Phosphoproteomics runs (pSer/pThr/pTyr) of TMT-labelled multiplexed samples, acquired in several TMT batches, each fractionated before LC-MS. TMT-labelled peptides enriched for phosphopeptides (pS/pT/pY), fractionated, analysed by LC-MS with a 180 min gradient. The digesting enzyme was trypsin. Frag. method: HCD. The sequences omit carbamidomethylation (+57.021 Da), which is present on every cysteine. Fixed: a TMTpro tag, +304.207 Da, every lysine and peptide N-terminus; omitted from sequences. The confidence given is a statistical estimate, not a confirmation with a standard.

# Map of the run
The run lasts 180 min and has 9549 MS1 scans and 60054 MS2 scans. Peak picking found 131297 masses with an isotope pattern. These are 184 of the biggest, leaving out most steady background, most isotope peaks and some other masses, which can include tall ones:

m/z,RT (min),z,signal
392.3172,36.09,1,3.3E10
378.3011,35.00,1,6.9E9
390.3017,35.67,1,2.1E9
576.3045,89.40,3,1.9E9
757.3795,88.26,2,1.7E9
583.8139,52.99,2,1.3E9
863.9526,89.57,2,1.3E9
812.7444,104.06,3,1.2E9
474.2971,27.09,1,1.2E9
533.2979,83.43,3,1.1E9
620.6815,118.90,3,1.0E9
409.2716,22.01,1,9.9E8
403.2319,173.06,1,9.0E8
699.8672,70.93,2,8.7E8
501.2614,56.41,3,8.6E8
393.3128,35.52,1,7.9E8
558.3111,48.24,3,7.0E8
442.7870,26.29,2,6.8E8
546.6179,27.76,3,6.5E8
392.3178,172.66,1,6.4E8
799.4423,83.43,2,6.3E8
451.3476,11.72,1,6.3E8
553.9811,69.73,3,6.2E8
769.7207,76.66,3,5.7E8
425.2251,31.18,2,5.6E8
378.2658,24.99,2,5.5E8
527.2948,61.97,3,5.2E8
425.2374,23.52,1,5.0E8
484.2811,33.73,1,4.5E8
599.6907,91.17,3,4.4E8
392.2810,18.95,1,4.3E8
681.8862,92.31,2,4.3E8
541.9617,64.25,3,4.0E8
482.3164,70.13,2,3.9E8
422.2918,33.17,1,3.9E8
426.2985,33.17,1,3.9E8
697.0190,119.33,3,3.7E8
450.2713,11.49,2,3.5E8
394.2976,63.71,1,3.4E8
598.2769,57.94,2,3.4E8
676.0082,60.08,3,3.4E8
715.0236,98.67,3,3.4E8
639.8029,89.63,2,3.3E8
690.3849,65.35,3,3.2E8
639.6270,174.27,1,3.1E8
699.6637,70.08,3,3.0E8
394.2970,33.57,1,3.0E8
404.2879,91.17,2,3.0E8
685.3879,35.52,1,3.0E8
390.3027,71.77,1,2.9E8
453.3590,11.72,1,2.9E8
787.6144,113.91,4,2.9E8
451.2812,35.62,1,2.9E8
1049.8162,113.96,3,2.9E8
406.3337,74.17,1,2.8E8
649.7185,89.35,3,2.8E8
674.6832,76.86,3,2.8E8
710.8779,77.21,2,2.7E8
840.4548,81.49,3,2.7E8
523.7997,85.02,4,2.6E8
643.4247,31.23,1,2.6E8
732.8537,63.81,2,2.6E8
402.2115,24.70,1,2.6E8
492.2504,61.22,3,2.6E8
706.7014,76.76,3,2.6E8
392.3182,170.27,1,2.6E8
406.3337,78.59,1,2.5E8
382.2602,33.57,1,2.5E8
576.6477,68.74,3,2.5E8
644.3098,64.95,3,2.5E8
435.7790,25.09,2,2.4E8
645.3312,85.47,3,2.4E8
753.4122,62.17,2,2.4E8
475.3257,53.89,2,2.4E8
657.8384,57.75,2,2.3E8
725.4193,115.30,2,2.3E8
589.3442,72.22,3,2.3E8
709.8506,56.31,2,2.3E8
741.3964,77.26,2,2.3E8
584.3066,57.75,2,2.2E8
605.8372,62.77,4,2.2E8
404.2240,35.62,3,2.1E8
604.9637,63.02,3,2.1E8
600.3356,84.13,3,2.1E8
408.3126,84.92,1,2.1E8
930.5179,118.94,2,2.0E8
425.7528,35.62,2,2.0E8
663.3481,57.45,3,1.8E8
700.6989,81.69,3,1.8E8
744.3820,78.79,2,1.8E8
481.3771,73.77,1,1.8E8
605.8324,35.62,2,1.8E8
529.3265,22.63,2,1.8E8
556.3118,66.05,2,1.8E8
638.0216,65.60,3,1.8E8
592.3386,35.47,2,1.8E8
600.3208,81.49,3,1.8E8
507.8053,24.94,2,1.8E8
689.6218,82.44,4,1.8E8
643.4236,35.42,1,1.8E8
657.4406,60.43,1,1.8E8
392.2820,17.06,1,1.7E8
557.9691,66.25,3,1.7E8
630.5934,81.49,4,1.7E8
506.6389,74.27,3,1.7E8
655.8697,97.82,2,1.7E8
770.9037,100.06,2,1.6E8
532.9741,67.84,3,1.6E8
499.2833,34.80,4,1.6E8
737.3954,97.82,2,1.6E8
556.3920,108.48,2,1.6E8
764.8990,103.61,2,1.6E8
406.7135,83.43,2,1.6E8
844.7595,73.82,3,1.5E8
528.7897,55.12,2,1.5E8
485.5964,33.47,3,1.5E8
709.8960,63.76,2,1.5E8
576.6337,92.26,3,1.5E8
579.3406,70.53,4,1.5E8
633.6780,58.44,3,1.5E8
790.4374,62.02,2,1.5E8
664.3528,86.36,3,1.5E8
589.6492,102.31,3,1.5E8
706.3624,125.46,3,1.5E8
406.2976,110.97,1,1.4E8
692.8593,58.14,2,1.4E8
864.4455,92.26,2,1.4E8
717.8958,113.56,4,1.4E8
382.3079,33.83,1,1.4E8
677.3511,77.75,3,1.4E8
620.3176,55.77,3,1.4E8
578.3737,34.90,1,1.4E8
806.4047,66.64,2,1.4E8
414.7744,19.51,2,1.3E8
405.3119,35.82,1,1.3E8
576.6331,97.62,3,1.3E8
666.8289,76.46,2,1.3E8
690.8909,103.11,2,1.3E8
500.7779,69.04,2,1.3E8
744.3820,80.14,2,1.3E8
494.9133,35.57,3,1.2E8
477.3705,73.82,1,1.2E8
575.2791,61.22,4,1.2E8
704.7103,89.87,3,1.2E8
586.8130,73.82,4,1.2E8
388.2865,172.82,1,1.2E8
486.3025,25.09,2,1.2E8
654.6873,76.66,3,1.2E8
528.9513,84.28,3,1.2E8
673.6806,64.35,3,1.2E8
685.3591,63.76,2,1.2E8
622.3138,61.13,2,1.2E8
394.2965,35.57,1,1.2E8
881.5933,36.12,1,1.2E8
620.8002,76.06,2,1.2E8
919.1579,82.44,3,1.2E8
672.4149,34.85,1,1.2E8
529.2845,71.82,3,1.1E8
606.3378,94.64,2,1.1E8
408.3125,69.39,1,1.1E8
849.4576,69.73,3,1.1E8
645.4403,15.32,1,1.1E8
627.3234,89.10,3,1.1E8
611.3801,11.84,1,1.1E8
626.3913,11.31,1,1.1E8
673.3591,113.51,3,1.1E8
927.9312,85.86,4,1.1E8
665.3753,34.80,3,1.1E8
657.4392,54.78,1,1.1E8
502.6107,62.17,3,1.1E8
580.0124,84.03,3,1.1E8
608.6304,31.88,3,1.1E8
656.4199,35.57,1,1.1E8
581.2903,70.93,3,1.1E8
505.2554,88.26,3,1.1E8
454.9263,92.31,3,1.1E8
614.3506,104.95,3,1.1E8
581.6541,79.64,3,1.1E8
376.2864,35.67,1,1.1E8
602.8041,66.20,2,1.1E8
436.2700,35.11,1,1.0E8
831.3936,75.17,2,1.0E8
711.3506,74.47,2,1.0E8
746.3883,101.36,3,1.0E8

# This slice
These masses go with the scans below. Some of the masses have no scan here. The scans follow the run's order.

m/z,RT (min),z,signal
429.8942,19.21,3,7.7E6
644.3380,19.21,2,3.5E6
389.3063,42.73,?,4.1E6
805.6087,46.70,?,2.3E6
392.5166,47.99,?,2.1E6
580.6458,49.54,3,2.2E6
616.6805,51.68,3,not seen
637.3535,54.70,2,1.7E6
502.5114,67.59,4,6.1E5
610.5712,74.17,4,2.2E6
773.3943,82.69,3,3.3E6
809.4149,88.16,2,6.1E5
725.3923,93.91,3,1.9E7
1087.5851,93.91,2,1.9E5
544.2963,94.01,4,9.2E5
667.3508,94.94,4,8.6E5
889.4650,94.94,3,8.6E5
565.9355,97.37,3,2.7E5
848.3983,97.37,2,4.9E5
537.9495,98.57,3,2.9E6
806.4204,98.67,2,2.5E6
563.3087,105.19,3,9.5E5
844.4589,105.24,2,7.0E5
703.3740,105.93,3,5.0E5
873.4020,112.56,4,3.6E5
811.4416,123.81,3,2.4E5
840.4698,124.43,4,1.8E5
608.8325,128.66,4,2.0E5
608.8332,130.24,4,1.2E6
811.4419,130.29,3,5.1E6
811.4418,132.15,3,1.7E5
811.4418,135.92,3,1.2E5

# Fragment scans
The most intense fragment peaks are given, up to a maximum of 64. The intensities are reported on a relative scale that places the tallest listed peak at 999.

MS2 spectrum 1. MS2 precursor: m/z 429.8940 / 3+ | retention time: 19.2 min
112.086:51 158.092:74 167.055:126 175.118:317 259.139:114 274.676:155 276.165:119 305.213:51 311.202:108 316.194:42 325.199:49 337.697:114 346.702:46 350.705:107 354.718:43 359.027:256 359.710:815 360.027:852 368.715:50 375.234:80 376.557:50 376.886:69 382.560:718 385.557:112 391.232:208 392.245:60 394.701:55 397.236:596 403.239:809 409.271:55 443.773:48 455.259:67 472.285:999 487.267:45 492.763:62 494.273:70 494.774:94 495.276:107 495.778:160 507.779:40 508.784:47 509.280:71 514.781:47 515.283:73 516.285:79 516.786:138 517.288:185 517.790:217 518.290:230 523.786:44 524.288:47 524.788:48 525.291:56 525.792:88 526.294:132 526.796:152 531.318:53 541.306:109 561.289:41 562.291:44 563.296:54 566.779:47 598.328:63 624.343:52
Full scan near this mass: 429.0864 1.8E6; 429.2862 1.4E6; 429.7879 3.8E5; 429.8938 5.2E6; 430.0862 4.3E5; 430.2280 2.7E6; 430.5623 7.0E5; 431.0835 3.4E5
Top candidate: SRTS[Phospho]PVTR [very likely, 95%]
Ions assigned: y1 175.118 | y2 276.165 | y3 375.234 | y4 472.285 | b1 392.245 | b2++ 274.676 | b3++ 325.199 | y1-NH3 158.092 | y2-NH3 259.139 | y4-NH3 455.259 | y5-H3PO4 541.306 | b2-NH3 531.318 | b3-H2O++ 316.194 | b4-H3PO4++ 359.710 | prec-H3PO4+++ 397.236 | R-NH3 immonium 112.086 | whole tag 305.213

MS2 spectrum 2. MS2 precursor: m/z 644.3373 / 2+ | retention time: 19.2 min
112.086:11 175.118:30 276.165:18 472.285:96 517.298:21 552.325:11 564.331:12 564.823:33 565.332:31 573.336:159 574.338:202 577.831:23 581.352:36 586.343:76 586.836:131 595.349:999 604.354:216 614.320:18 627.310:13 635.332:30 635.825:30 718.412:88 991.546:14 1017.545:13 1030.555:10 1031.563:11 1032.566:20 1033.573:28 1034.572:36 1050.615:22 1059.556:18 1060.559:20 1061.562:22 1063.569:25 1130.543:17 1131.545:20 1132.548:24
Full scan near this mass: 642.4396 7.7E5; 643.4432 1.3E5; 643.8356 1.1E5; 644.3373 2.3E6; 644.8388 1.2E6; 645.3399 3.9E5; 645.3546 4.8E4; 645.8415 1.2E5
Top candidate: SRTS[Phospho]PVTR [long shot, 20%] / S[Phospho]RTSPVTR [long shot, 10%]
Ions assigned, taking the likeliest candidate: y1 175.118 | y2 276.165 | y4 472.285 | b4-H3PO4 718.412 | prec-H3PO4++ 595.349 | prec-H2O++ 635.332 | prec-NH3++ 635.825 | R-NH3 immonium 112.086

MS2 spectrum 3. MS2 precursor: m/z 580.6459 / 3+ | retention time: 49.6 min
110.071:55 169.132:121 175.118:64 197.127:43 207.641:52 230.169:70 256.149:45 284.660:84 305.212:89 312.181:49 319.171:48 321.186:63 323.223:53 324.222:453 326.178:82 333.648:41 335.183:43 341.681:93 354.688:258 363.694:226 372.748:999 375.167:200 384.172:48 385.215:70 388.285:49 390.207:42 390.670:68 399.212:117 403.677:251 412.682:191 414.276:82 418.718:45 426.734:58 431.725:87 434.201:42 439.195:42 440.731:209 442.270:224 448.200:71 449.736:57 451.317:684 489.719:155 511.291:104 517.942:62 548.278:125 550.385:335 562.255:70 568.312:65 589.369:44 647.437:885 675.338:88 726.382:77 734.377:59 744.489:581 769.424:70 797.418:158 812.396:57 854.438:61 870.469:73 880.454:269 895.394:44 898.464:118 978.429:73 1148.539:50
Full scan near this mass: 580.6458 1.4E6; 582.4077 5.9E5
Top candidate: HS[Phospho]GTGATPPVK [near certain, 99%]
Ions assigned: y1 451.317 | y2 550.385 | y3 647.437 | y3++ 324.222 | y4 744.489 | y4++ 372.748 | b1 442.270 | b3++ 333.648 | b4++ 384.172 | b5++ 412.682 | b6 895.394 | b6++ 448.200 | b2-H3PO4 511.291 | b2-H3PO4++ 256.149 | b3-H3PO4 568.312 | b3-H3PO4++ 284.660 | b4-H3PO4++ 335.183 | b4-H2O++ 375.167 | b5-H3PO4 726.382 | b5-H3PO4++ 363.694 | b5-H2O++ 403.677 | b6-H3PO4 797.418 | b6-H3PO4++ 399.212 | b6-H2O++ 439.195 | b7-H3PO4 898.464 | b7-H2O 978.429 | b7-H3PO4++ 449.736 | b7-H2O++ 489.719 | a1 414.276 | prec++ 870.469 | int(PV-CO) 169.132 | int(PV) 197.127 | H immonium 110.071 | whole tag 305.212

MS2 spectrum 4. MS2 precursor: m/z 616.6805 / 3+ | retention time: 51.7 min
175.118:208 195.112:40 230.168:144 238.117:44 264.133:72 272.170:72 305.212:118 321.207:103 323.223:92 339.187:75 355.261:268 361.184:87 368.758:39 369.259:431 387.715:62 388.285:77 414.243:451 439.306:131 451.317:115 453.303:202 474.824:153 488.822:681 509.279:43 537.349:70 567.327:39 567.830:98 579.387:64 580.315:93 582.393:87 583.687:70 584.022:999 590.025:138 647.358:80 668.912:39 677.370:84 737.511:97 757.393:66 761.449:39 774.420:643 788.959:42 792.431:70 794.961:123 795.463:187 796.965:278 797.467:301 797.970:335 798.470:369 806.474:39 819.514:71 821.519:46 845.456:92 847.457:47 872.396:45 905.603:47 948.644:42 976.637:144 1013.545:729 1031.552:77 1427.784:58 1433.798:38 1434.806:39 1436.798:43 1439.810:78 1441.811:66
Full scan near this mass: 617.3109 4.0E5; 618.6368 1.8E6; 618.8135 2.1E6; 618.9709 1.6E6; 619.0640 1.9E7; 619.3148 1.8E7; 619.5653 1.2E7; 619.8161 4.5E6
Top candidate: KPAAPPPS[Phospho]PAAR [near certain, 98%]
Ions assigned: y1 175.118 | y4 414.243 | y8 872.396 | b1 737.511 | b1++ 369.259 | b3 905.603 | b3++ 453.303 | b4 976.637 | b4++ 488.822 | b5++ 537.349 | y6-H3PO4 580.315 | y7-H3PO4 677.370 | y7-H3PO4++ 339.187 | y8-H3PO4 774.420 | y8-H3PO4++ 387.715 | y9-H3PO4 845.456 | y11-H3PO4 1013.545 | b8-H3PO4++ 668.912 | a4 948.644 | prec-H3PO4+++ 584.022 | int(PP) 195.112 | whole tag 305.212

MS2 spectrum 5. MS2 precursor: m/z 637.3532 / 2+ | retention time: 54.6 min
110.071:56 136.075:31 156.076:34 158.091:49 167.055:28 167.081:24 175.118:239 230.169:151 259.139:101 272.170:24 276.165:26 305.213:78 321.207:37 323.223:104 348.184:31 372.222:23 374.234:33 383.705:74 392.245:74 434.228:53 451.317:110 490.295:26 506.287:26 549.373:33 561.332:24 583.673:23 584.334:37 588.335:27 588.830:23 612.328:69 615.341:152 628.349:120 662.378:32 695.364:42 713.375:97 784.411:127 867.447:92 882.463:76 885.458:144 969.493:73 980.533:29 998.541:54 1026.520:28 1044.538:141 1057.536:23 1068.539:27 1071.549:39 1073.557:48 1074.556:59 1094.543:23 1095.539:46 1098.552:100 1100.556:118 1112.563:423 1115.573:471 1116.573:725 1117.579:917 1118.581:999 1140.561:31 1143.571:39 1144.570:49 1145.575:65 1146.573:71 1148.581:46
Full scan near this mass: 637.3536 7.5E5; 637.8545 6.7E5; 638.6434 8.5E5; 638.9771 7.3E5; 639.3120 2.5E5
Top candidate: SGYTATLTR [near certain, 99%]
Ions assigned: y1 175.118 | y2 276.165 | y4 490.295 | y5 561.332 | y6 662.378 | y8 882.463 | b1 392.245 | b3 612.328 | b4 713.375 | b5 784.411 | b6 885.458 | b7 998.541 | y1-NH3 158.091 | y2-NH3 259.139 | y3-NH3 372.222 | b4-H2O 695.364 | b6-H2O 867.447 | b7-H2O 980.533 | a3 584.334 | prec-H2O++ 628.349 | Y immonium 136.075 | whole tag 305.213

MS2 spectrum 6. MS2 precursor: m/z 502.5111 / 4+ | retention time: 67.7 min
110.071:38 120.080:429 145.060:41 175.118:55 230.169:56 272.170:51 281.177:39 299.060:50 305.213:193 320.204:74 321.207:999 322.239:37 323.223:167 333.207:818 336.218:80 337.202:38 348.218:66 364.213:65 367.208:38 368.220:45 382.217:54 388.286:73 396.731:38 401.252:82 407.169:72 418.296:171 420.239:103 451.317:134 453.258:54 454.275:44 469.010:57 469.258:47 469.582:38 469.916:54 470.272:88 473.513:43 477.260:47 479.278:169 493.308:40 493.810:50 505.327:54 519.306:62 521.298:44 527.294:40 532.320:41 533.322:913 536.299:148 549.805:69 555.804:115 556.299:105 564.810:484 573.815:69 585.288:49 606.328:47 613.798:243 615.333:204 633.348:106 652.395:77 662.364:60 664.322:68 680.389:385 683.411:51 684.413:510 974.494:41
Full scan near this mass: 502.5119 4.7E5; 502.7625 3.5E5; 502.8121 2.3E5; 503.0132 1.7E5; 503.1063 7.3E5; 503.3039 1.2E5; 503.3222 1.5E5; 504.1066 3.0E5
Top candidate: LDFTGNSS[Phospho]GHKR [toss-up, 60%] / LDFTGNS[Phospho]SGHKR [long shot, 35%]
Ions assigned, taking the likeliest candidate: y1 175.118 | y4++ 401.252 | y7++ 585.288 | y8++ 613.798 | y9++ 664.322 | b1 418.296 | b2 533.322 | b3 680.389 | y6-H3PO4++ 479.278 | y7-H3PO4++ 536.299 | y8-H3PO4++ 564.810 | y9-H3PO4++ 615.333 | a2 505.327 | a3 652.395 | H immonium 110.071 | F immonium 120.080 | whole tag 305.213

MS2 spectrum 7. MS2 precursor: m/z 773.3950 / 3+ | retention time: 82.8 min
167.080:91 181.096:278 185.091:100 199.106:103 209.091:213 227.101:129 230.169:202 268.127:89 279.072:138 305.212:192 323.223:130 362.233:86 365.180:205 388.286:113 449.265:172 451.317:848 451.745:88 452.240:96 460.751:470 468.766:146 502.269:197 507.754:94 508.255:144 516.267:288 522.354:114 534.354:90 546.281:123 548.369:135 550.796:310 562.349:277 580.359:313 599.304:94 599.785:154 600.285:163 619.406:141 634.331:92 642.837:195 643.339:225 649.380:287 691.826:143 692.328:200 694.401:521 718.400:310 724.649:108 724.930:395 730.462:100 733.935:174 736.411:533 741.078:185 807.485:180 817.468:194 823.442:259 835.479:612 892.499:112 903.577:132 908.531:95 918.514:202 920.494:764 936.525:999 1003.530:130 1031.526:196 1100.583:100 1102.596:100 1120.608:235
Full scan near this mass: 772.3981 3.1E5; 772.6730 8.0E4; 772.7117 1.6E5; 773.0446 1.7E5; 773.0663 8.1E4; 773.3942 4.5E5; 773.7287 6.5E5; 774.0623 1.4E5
Top candidate: GSLSSVTPSPT[Phospho]PENEK [near certain, 99%]
Ions assigned: y1 451.317 | y2 580.359 | y3 694.401 | y4 823.442 | y5 920.494 | y5++ 460.751 | y7++ 599.785 | y9++ 691.826 | b1 362.233 | b2 449.265 | b3 562.349 | b4 649.380 | b5 736.411 | b6 835.479 | b7 936.525 | b9 1120.608 | y5-H2O++ 451.745 | y5-NH3++ 452.240 | y6-H3PO4 1003.530 | y6-H3PO4++ 502.269 | y7-H3PO4 1100.583 | y7-H3PO4++ 550.796 | y9-H3PO4++ 642.837 | b5-H2O 718.400 | b6-H2O 817.468 | b7-H2O 918.514 | b9-H2O 1102.596 | a3 534.354 | a6 807.485 | a7 908.531 | int(PS-H2O) 167.080 | int(TP-H2O) 181.096 | int(PS) 185.091 | int(TP) 199.106 | int(PE-H2O) 209.091 | int(PE) 227.101 | int(PT[Phospho]) 279.072 | whole tag 305.212 | y7++ isotope 600.285 | y9-H3PO4++ isotope 643.339 | y9++ isotope 692.328

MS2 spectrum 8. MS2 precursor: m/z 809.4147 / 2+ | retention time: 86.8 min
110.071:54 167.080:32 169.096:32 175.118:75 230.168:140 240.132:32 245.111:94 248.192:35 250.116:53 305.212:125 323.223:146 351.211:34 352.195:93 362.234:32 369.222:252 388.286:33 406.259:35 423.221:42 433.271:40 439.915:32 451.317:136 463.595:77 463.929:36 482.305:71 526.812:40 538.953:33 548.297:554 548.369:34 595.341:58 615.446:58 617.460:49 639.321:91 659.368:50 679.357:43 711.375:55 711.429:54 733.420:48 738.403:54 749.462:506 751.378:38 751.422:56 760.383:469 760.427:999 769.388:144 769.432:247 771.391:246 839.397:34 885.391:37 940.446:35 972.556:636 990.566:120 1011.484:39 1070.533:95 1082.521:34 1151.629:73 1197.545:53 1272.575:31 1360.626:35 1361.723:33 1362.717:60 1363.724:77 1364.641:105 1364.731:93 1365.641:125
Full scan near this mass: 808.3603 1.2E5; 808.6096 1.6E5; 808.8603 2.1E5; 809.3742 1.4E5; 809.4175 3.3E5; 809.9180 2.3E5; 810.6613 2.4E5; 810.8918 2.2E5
Top candidate: GADPGS[Phospho]PGLLPPR [near certain, 98%]
Ions assigned: y1 175.118 | y3 369.222 | y4 482.305 | y7 749.462 | y10 1070.533 | b1 362.234 | b2 433.271 | b3 548.297 | y3-H2O 351.211 | y3-NH3 352.195 | y10-H3PO4 972.556 | b6-H3PO4 771.391 | b10-H3PO4 1151.629 | prec-H3PO4++ 760.427 | whole tag 305.212

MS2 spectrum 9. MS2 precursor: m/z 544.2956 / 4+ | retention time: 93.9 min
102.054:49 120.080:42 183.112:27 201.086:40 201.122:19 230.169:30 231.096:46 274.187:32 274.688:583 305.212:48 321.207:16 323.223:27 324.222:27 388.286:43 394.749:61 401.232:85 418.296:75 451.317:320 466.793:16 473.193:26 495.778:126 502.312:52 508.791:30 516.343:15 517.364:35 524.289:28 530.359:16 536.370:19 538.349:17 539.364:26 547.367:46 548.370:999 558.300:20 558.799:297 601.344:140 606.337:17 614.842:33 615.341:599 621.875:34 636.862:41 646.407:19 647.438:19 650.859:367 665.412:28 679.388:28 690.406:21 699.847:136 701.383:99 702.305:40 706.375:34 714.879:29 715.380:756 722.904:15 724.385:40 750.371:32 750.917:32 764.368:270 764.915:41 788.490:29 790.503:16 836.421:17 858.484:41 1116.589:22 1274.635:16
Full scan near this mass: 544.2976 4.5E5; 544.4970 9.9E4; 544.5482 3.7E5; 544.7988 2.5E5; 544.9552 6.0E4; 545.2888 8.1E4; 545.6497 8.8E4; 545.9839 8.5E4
Top candidate: RLVDSDGS[Phospho]LAEVPK [near certain, 98%]
Ions assigned: y1 451.317 | y2 548.370 | y2++ 274.688 | y3 647.438 | y3++ 324.222 | b4 788.490 | b4++ 394.749 | b6++ 495.778 | b7++ 524.289 | b10++ 699.847 | b11++ 764.368 | y2-H2O 530.359 | y9-H3PO4++ 601.344 | b8-H3PO4 1116.589 | b8-H3PO4++ 558.799 | b9-H3PO4++ 615.341 | b10-H3PO4++ 650.859 | b11-H3PO4++ 715.380 | b12-H3PO4++ 764.915 | int(AE) 201.086 | E immonium 102.054 | whole tag 305.212

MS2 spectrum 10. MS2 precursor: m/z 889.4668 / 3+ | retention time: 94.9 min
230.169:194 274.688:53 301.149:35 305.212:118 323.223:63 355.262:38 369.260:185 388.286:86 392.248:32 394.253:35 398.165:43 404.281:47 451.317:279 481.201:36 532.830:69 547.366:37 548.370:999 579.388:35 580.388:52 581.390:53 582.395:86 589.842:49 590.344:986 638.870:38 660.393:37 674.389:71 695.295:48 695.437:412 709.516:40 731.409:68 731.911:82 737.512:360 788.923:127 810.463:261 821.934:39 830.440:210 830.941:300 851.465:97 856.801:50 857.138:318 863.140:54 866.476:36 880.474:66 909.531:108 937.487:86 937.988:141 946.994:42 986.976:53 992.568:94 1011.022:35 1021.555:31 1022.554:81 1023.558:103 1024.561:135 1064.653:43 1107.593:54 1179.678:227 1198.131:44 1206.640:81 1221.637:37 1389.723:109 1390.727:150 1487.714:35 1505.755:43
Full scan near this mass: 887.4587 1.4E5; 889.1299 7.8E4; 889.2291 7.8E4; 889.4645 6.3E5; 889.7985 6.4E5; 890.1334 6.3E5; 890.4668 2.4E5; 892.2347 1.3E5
Top candidate: KPTEDPANDT[Phospho]VDFPK [near certain, 99%]
Ions assigned: y1 451.317 | y2 548.370 | y2++ 274.688 | y3 695.437 | y4 810.463 | y5 909.531 | y10 1487.714 | b1 737.512 | b1++ 369.260 | b4 1064.653 | b4++ 532.830 | b5 1179.678 | b5++ 590.344 | b6++ 638.870 | b7++ 674.389 | b8++ 731.409 | b9++ 788.923 | y6-H3PO4 992.568 | y7-H3PO4 1107.593 | y8-H3PO4 1221.637 | y10-H3PO4 1389.723 | b10-H3PO4++ 830.440 | b12-H3PO4++ 937.487 | b13-H3PO4++ 1011.022 | a1 709.516 | prec-H3PO4+++ 856.801 | int(DPAN) 398.165 | whole tag 305.212 | b8++ isotope 731.911 | b10-H3PO4++ isotope 830.941 | b12-H3PO4++ isotope 937.988 | y10-H3PO4 isotope 1390.727

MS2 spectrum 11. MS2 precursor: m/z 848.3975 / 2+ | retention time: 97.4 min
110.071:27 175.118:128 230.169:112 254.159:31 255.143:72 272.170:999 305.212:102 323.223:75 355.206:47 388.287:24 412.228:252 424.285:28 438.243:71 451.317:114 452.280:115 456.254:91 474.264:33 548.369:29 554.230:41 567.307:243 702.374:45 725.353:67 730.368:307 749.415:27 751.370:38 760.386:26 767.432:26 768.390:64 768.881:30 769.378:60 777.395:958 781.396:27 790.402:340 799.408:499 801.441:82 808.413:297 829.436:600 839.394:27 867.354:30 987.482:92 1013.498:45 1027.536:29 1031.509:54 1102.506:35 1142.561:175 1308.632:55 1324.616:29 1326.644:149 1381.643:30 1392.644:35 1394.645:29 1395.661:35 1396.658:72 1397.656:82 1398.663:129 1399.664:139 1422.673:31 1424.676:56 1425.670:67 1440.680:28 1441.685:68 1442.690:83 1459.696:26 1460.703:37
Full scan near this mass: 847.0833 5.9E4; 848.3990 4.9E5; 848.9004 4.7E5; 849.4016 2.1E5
Top candidate: FDYVPTDTT[Phospho]PR [near certain, 98%]
Ions assigned: y1 175.118 | y2 272.170 | y4 554.230 | y7 867.354 | b1 452.280 | b2 567.307 | b3 730.368 | b4 829.436 | b6 1027.536 | b7 1142.561 | y2-H2O 254.159 | y2-NH3 255.143 | y3-H3PO4 355.206 | y4-H3PO4 456.254 | y7-H3PO4 769.378 | y9-H3PO4 1031.509 | b9-H3PO4 1326.644 | a1 424.285 | a3 702.374 | a4 801.441 | prec-H3PO4++ 799.408 | prec-H2O++ 839.394 | whole tag 305.212

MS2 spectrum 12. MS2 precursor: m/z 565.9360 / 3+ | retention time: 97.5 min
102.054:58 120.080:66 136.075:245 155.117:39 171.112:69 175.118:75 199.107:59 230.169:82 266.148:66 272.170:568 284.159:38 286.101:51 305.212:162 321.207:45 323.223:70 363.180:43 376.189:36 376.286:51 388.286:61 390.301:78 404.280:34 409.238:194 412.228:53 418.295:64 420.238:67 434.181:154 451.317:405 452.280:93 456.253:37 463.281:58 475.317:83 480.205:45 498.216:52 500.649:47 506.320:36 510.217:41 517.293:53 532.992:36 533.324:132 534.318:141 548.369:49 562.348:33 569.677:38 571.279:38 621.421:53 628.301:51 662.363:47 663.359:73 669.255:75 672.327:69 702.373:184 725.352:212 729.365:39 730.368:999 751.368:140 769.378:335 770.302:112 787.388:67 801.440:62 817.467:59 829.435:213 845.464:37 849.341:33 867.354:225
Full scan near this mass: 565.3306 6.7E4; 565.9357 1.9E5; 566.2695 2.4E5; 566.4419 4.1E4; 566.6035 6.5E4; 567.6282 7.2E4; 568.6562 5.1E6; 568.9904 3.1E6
Same neutral mass as scan 11, in a different charge state and at about the same time. Recurring here: that scan's b1, b3, b4, y1, y2 and y7.
Top candidate: FDYVPTDTT[Phospho]PR [very likely, 90%] / FDYVPTDT[Phospho]TPR [long shot, 10%]
Ions assigned, taking the likeliest candidate: y1 175.118 | y2 272.170 | y5 669.255 | y6 770.302 | y7 867.354 | y7++ 434.181 | b1 452.280 | b3 730.368 | b4 829.435 | y4-H3PO4 456.253 | y5-H3PO4 571.279 | y6-H3PO4 672.327 | y7-H3PO4 769.378 | y7-H2O 849.341 | a3 702.373 | a4 801.440 | int(PT-CO) 171.112 | int(PT) 199.107 | F immonium 120.080 | Y immonium 136.075 | whole tag 305.212

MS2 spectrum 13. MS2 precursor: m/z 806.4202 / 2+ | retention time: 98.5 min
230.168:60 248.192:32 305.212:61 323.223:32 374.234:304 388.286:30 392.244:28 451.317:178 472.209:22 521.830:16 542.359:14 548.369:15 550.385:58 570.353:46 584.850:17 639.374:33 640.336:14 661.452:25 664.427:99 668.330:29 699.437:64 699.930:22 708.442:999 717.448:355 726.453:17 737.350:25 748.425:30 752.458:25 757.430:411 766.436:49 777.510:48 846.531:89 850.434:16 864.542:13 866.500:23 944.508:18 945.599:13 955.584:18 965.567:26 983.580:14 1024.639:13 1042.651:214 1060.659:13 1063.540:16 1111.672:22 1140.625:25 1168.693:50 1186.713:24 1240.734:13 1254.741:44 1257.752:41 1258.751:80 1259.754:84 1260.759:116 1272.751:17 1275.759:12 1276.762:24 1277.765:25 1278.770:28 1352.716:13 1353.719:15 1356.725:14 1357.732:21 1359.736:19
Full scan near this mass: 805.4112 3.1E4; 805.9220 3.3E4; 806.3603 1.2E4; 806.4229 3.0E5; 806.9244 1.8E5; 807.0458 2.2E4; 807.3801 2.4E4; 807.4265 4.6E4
Top candidate: S[Phospho]PVS[Phospho]INVK [near certain, 99%]
Ions assigned: y1 451.317 | y2 550.385 | y3 664.427 | y4 777.510 | y5 944.508 | y7 1140.625 | b1 472.209 | b3 668.330 | y5-H3PO4 846.531 | y6-H3PO4 945.599 | y7-H3PO4 1042.651 | y7-H3PO4++ 521.830 | b3-H3PO4 570.353 | b4-H3PO4 737.350 | b5-H3PO4 850.434 | b7-H3PO4 1063.540 | a3 640.336 | prec-H3PO4++ 757.430 | whole tag 305.212

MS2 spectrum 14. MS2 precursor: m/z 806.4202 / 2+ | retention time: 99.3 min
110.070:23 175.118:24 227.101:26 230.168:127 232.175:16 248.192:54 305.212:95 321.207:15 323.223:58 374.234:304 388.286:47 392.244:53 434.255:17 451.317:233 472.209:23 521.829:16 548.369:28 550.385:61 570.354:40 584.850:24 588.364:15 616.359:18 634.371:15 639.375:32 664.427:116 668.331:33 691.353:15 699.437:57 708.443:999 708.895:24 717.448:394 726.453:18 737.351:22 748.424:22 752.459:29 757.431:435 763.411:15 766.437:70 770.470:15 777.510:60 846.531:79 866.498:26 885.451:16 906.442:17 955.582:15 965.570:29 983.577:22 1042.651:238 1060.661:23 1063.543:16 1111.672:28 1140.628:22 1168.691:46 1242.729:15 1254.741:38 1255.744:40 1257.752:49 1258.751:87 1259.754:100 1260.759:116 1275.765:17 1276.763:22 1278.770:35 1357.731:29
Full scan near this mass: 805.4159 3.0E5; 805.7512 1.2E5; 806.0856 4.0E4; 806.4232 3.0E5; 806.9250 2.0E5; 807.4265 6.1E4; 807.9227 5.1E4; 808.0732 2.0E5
Same precursor as scan 13. Recurring here: that scan's b1, b3, y1, y2, y3, y4 and y7.
Top candidate: S[Phospho]PVS[Phospho]INVK [near certain, 99%]
Ions assigned: y1 451.317 | y2 550.385 | y3 664.427 | y4 777.510 | y7 1140.628 | b1 472.209 | b3 668.331 | y5-H3PO4 846.531 | y7-H3PO4 1042.651 | y7-H3PO4++ 521.829 | b3-H3PO4 570.354 | b4-H3PO4 737.351 | b7-H3PO4 1063.543 | prec-H3PO4++ 757.431 | whole tag 305.212

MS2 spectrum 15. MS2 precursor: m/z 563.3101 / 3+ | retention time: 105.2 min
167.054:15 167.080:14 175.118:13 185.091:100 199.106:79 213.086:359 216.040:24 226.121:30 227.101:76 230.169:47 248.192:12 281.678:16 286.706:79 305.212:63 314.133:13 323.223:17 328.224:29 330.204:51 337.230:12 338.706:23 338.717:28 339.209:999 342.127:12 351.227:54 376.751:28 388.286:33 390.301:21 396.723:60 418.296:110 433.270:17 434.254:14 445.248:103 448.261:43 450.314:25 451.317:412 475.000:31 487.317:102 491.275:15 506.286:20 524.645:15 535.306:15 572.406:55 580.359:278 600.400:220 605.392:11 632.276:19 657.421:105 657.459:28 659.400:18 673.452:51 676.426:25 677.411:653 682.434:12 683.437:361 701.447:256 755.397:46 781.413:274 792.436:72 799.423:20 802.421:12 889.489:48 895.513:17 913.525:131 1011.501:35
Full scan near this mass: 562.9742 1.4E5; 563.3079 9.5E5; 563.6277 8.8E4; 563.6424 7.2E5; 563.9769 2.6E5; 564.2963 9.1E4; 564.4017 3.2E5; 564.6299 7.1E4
Top candidate: LS[Phospho]LTPDPEK [near certain, 98%]
Ions assigned: y1 451.317 | y2 580.359 | y3 677.411 | y3++ 339.209 | y4 792.436 | y4++ 396.723 | y5 889.489 | y5++ 445.248 | b1 418.296 | b4 799.423 | b6 1011.501 | y2-H2O++ 281.678 | y3-H2O 659.400 | y3-H2O++ 330.204 | b2-H3PO4 487.317 | b3-H3PO4 600.400 | b4-H3PO4 701.447 | b4-H2O 781.413 | b6-H3PO4 913.525 | a1 390.301 | int(PD-CO) 185.091 | int(TP) 199.106 | int(PD) 213.086 | int(PE) 227.101 | int(TPD) 314.133 | int(DPE) 342.127 | whole tag 305.212

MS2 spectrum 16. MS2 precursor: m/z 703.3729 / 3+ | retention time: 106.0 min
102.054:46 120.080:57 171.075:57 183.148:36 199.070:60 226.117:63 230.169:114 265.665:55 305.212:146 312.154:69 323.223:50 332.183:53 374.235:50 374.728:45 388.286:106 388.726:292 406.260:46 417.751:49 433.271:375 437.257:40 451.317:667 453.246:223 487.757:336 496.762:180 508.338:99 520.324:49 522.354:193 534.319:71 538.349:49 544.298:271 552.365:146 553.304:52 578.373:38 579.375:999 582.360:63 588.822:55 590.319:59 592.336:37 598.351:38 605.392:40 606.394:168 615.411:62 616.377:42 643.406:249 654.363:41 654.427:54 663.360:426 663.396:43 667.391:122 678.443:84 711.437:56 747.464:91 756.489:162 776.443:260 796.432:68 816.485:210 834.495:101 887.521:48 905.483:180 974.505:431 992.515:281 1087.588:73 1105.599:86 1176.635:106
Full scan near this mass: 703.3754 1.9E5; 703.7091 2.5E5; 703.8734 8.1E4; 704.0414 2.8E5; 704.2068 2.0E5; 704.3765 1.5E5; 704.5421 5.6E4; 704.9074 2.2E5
Top candidate: TQEIESLASS[Phospho]VGAK [very likely, 90%] / TQEIESLAS[Phospho]SVGAK [long shot, 5%]
Ions assigned, taking the likeliest candidate: y1 451.317 | y2 522.354 | y3 579.375 | y4 678.443 | b1 406.260 | b2 534.319 | b3 663.360 | b4 776.443 | b5 905.483 | b6 992.515 | b7 1105.599 | b8 1176.635 | y5-H3PO4 747.464 | y5-H3PO4++ 374.235 | y6-H3PO4 834.495 | y6-H3PO4++ 417.751 | b6-H2O 974.505 | b7-H2O 1087.588 | E immonium 102.054 | whole tag 305.212

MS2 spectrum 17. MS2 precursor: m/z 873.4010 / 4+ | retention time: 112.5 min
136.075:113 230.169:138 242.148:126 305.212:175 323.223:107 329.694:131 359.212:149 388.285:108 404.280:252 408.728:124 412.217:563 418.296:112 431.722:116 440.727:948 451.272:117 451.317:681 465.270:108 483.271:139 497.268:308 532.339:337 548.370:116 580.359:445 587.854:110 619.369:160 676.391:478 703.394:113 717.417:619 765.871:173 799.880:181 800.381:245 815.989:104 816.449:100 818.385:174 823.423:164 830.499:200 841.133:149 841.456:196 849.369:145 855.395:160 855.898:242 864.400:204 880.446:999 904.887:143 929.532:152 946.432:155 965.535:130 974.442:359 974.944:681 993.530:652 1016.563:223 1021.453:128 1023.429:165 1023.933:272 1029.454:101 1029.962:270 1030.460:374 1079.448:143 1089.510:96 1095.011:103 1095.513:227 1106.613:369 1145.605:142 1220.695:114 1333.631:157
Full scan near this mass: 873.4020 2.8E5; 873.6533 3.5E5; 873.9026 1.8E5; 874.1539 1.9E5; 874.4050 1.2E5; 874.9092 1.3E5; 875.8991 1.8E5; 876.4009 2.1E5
Top candidate: VQSGM[Oxidation]GLILQGYES[Phospho]GS[Phospho]EEEGEIHEK [toss-up, 55%] / VQSGM[Oxidation]GLILQGY[Phospho]ES[Phospho]GSEEEGEIHEK [long shot, 25%] / VQSGM[Oxidation]GLILQGY[Phospho]ESGS[Phospho]EEEGEIHEK [long shot, 15%]
Ions assigned, taking the likeliest candidate: y1 451.317 | y2 580.359 | y3 717.417 | y3++ 359.212 | y4 830.499 | y6 1016.563 | y7 1145.605 | b1 404.280 | b2 532.339 | b3 619.369 | b4 676.391 | b5 823.423 | b6 880.446 | b7 993.530 | b8 1106.613 | y15-H3PO4++ 1023.429 | b6-CH4SO 816.449 | b7-CH4SO 929.532 | a7 965.535 | Y immonium 136.075 | whole tag 305.212 | y15-H3PO4++ isotope 1023.933

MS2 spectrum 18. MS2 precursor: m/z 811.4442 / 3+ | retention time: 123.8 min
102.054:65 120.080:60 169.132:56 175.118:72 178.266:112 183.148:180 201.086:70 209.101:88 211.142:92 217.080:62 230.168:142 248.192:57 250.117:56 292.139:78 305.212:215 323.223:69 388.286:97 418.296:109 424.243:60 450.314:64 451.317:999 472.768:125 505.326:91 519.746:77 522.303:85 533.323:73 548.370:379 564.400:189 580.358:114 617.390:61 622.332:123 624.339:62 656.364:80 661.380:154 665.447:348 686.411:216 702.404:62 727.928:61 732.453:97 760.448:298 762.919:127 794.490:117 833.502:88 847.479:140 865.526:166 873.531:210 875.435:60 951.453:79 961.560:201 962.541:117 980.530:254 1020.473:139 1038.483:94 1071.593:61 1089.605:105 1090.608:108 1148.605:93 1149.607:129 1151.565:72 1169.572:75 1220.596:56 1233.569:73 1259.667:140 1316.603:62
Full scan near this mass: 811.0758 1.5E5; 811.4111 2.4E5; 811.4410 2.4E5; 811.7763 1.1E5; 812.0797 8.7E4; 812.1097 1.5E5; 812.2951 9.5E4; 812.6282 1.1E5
Top candidate: IDGAVISEST[Phospho]PIAETIK [likely, 65%] / IDGAVISES[Phospho]TPIAETIK [long shot, 20%] / IDGAVIS[Phospho]ESTPIAETIK [long shot, 15%]
Ions assigned, taking the likeliest candidate: y1 451.317 | y2 564.400 | y3 665.447 | y4 794.490 | y5 865.526 | b1 418.296 | b2 533.323 | b4 661.380 | b5 760.448 | b6 873.531 | b8 1089.605 | b8-H2O 1071.593 | b10-H3PO4 1259.667 | a2 505.326 | a5 732.453 | E immonium 102.054 | whole tag 305.212 | b8 isotope 1090.608

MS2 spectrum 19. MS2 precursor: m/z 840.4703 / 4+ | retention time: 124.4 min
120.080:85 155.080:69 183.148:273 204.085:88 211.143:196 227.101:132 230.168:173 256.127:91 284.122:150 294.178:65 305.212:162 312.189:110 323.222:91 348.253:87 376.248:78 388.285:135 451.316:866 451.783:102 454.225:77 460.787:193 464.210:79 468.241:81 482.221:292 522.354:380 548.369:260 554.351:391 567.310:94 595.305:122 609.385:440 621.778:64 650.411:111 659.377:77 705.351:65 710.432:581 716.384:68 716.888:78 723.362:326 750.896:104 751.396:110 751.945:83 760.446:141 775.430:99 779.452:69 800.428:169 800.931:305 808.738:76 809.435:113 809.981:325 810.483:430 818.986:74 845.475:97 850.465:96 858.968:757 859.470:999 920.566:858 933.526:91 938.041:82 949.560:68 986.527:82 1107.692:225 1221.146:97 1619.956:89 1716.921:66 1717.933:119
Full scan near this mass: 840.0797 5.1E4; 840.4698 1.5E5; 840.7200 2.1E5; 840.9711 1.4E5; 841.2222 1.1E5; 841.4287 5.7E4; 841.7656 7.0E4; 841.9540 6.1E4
Top candidate: SSIKT[Phospho]PESVVPTGPELQPLTSAK [toss-up, 55%] / SS[Phospho]IKTPESVVPTGPELQPLTSAK [long shot, 15%] / S[Phospho]SIKTPESVVPTGPELQPLTSAK [long shot, 15%]
Ions assigned, taking the likeliest candidate: y1 451.316 | y2 522.354 | y3 609.385 | y4 710.432 | y6 920.566 | y6++ 460.787 | b7++ 716.384 | b9++ 809.435 | b10 1716.921 | b10++ 858.968 | b13++ 986.527 | y6-H2O++ 451.783 | b5-H3PO4 1107.692 | b5-H3PO4++ 554.351 | b8-H2O++ 750.896 | b9-H3PO4++ 760.446 | b9-H2O++ 800.428 | b10-H3PO4++ 809.981 | int(GP) 155.080 | int(PL-CO) 183.148 | int(PL) 211.143 | int(PE) 227.101 | int(PTG) 256.127 | int(GPE) 284.122 | int(PLT-H2O) 294.178 | int(PLT) 312.189 | int(PELQ) 468.241 | int(PTGPE) 482.221 | int(PTGPEL) 595.305 | whole tag 305.212 | b7++ isotope 716.888 | b8-H2O++ isotope 751.396 | b9-H2O++ isotope 800.931 | b10-H3PO4++ isotope 810.483 | b10++ isotope 859.470 | b10 isotope 1717.933

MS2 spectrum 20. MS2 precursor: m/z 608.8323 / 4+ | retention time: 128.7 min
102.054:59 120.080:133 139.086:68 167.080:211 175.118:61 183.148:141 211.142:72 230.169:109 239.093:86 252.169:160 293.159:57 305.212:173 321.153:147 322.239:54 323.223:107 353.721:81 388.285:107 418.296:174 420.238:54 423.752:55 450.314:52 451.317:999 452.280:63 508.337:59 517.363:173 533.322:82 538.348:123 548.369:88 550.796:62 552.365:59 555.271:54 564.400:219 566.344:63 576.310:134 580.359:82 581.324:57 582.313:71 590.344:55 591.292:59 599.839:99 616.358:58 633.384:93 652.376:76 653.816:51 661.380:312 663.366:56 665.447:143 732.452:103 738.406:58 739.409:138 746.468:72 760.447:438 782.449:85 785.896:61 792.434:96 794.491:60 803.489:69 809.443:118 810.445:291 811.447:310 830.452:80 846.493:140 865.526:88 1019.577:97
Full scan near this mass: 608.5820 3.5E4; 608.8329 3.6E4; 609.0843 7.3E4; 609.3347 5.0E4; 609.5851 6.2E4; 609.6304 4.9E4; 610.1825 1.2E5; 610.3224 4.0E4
Top candidate: IDGAVISEST[Phospho]PIAETIK [toss-up, 50%] / IDGAVIS[Phospho]ESTPIAETIK [long shot, 25%] / IDGAVISES[Phospho]TPIAETIK [long shot, 25%]
Ions assigned, taking the likeliest candidate: y1 451.317 | y2 564.400 | y3 665.447 | y4 794.491 | y5 865.526 | b1 418.296 | b2 533.322 | b3 590.344 | b4 661.380 | b5 760.447 | a4 633.384 | a5 732.452 | E immonium 102.054 | whole tag 305.212

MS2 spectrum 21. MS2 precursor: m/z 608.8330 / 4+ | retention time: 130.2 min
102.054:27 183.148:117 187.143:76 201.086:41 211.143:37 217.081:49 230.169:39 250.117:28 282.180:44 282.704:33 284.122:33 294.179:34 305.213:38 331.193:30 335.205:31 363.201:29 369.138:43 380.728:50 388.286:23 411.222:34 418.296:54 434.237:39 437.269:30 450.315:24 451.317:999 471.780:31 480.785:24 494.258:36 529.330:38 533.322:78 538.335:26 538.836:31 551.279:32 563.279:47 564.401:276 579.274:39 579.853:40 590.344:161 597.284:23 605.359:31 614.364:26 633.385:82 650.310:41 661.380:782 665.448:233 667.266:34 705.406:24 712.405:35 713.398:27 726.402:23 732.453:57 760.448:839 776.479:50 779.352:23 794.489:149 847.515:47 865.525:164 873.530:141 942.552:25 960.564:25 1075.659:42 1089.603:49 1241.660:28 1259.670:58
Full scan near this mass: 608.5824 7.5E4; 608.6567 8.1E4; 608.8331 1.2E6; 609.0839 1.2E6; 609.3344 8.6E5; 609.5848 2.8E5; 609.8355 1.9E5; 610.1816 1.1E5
Top candidate: IDGAVISEST[Phospho]PIAETIK [very likely, 85%] / IDGAVISES[Phospho]TPIAETIK [long shot, 15%]
Ions assigned, taking the likeliest candidate: y1 451.317 | y2 564.401 | y2++ 282.704 | y3 665.448 | y4 794.489 | y5 865.525 | y7 1075.659 | y7++ 538.335 | b1 418.296 | b2 533.322 | b3 590.344 | b4 661.380 | b5 760.448 | b6 873.530 | b7 960.564 | b8 1089.603 | y4-H2O 776.479 | y5-H2O 847.515 | y7-H2O++ 529.330 | y8-H3PO4++ 579.853 | b7-H2O 942.552 | b10-H3PO4 1259.670 | a4 633.385 | a5 732.453 | int(PI-CO) 183.148 | int(AE) 201.086 | int(PI) 211.143 | int(SE) 217.081 | int(PIA) 282.180 | int(PIAE) 411.222 | E immonium 102.054 | whole tag 305.213 | y7++ isotope 538.836

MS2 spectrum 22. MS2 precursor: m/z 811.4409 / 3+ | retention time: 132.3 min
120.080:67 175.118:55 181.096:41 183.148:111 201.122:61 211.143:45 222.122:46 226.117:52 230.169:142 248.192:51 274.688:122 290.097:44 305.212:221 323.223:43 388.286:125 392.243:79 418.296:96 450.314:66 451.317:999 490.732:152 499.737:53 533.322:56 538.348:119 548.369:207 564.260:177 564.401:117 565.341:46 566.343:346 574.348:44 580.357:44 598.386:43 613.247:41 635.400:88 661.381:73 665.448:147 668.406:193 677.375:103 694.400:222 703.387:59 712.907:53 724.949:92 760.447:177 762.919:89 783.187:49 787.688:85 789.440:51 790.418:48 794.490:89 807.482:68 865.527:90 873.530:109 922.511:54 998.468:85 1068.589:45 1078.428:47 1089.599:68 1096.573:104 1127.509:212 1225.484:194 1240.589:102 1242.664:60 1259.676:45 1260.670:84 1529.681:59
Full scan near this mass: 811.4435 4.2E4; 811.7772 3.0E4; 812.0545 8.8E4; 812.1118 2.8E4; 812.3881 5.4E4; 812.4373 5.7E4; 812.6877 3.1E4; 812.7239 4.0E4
Same neutral mass as scan 21, in a different charge state, but 2 min later. Shared peaks include scan 21's b5, b6, b8, y1, y2, y3, y4 and y5.
Top candidate: IDGAVISEST[Phospho]PIAETIK [likely, 65%] / IDGAVISES[Phospho]TPIAETIK [long shot, 25%]
Ions assigned, taking the likeliest candidate: y1 451.317 | y2 564.401 | y3 665.448 | y4 794.490 | y5 865.527 | b1 418.296 | b2 533.322 | b4 661.381 | b5 760.447 | b6 873.530 | b8 1089.599 | b10-H3PO4 1259.676 | whole tag 305.212

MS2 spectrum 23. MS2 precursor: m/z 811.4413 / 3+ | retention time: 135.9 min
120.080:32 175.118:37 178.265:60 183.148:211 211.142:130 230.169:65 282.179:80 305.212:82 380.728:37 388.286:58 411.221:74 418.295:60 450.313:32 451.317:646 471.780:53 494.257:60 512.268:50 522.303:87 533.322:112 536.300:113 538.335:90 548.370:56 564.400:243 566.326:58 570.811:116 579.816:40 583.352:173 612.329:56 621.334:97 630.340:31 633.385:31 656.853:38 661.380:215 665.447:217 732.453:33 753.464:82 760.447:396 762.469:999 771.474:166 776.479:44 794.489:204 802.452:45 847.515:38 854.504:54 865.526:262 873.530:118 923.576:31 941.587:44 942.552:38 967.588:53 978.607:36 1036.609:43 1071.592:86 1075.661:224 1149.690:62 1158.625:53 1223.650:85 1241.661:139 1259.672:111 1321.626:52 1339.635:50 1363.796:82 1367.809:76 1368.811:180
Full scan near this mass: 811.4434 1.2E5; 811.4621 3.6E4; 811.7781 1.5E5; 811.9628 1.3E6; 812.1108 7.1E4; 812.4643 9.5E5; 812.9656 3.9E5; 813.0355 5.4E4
The same neutral mass as scan 21, at another charge, but 6 min later. A modification may sit on another residue here, which would move the fragments between the two sites. Recurring here: that scan's b6, y1, y2, y3, y4, y5, y7 and y7++.
Top candidate: IDGAVIS[Phospho]ESTPIAETIK [near certain, 99%]
Ions assigned: y1 451.317 | y2 564.400 | y3 665.447 | y4 794.489 | y5 865.526 | y6 978.607 | y7 1075.661 | y7++ 538.335 | b1 418.295 | b2 533.322 | b4 661.380 | b5 760.447 | b6 873.530 | y4-H2O 776.479 | y5-H2O 847.515 | b7-H3PO4 942.552 | b8-H3PO4 1071.592 | b9-H3PO4 1158.625 | b10-H3PO4 1259.672 | b10-H2O 1339.635 | a4 633.385 | a5 732.453 | int(PI-CO) 183.148 | int(PI) 211.142 | int(PIA) 282.179 | int(PIAE) 411.221 | int(PIAET) 512.268 | whole tag 305.212

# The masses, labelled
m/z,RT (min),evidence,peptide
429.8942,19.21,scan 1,SRTS[Phospho]PVTR
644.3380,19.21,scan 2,SRTS[Phospho]PVTR (only a guess)
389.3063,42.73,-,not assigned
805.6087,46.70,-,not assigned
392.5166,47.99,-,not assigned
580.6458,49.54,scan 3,HS[Phospho]GTGATPPVK
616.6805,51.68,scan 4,KPAAPPPS[Phospho]PAAR
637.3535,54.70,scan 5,SGYTATLTR
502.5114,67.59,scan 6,LDFTGNSS[Phospho]GHKR (site uncertain)
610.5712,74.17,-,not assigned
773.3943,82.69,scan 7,GSLSSVTPSPT[Phospho]PENEK
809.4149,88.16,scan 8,GADPGS[Phospho]PGLLPPR
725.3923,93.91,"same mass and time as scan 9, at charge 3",RLVDSDGS[Phospho]LAEVPK
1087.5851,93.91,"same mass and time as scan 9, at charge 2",RLVDSDGS[Phospho]LAEVPK
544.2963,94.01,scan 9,RLVDSDGS[Phospho]LAEVPK
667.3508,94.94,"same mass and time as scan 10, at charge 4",KPTEDPANDT[Phospho]VDFPK
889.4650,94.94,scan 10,KPTEDPANDT[Phospho]VDFPK
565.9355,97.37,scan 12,FDYVPTDTT[Phospho]PR (site uncertain)
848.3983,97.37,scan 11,FDYVPTDTT[Phospho]PR
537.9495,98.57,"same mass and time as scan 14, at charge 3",S[Phospho]PVS[Phospho]INVK
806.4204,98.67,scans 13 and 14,S[Phospho]PVS[Phospho]INVK
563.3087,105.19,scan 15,LS[Phospho]LTPDPEK
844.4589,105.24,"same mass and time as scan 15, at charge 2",LS[Phospho]LTPDPEK
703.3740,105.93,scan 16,TQEIESLASS[Phospho]VGAK (site uncertain)
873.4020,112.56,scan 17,VQSGM[Oxidation]GLILQGYES[Phospho]GS[Phospho]EEEGEIHEK (site uncertain)
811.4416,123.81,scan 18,IDGAVISEST[Phospho]PIAETIK (site uncertain)
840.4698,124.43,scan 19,SSIKT[Phospho]PESVVPTGPELQPLTSAK (site uncertain)
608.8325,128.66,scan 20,IDGAVISEST[Phospho]PIAETIK (site uncertain)
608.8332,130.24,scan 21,IDGAVISEST[Phospho]PIAETIK (site uncertain)
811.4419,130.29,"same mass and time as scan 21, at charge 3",IDGAVISEST[Phospho]PIAETIK (site uncertain)
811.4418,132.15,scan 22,IDGAVISEST[Phospho]PIAETIK (site uncertain)
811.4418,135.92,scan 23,IDGAVIS[Phospho]ESTPIAETIK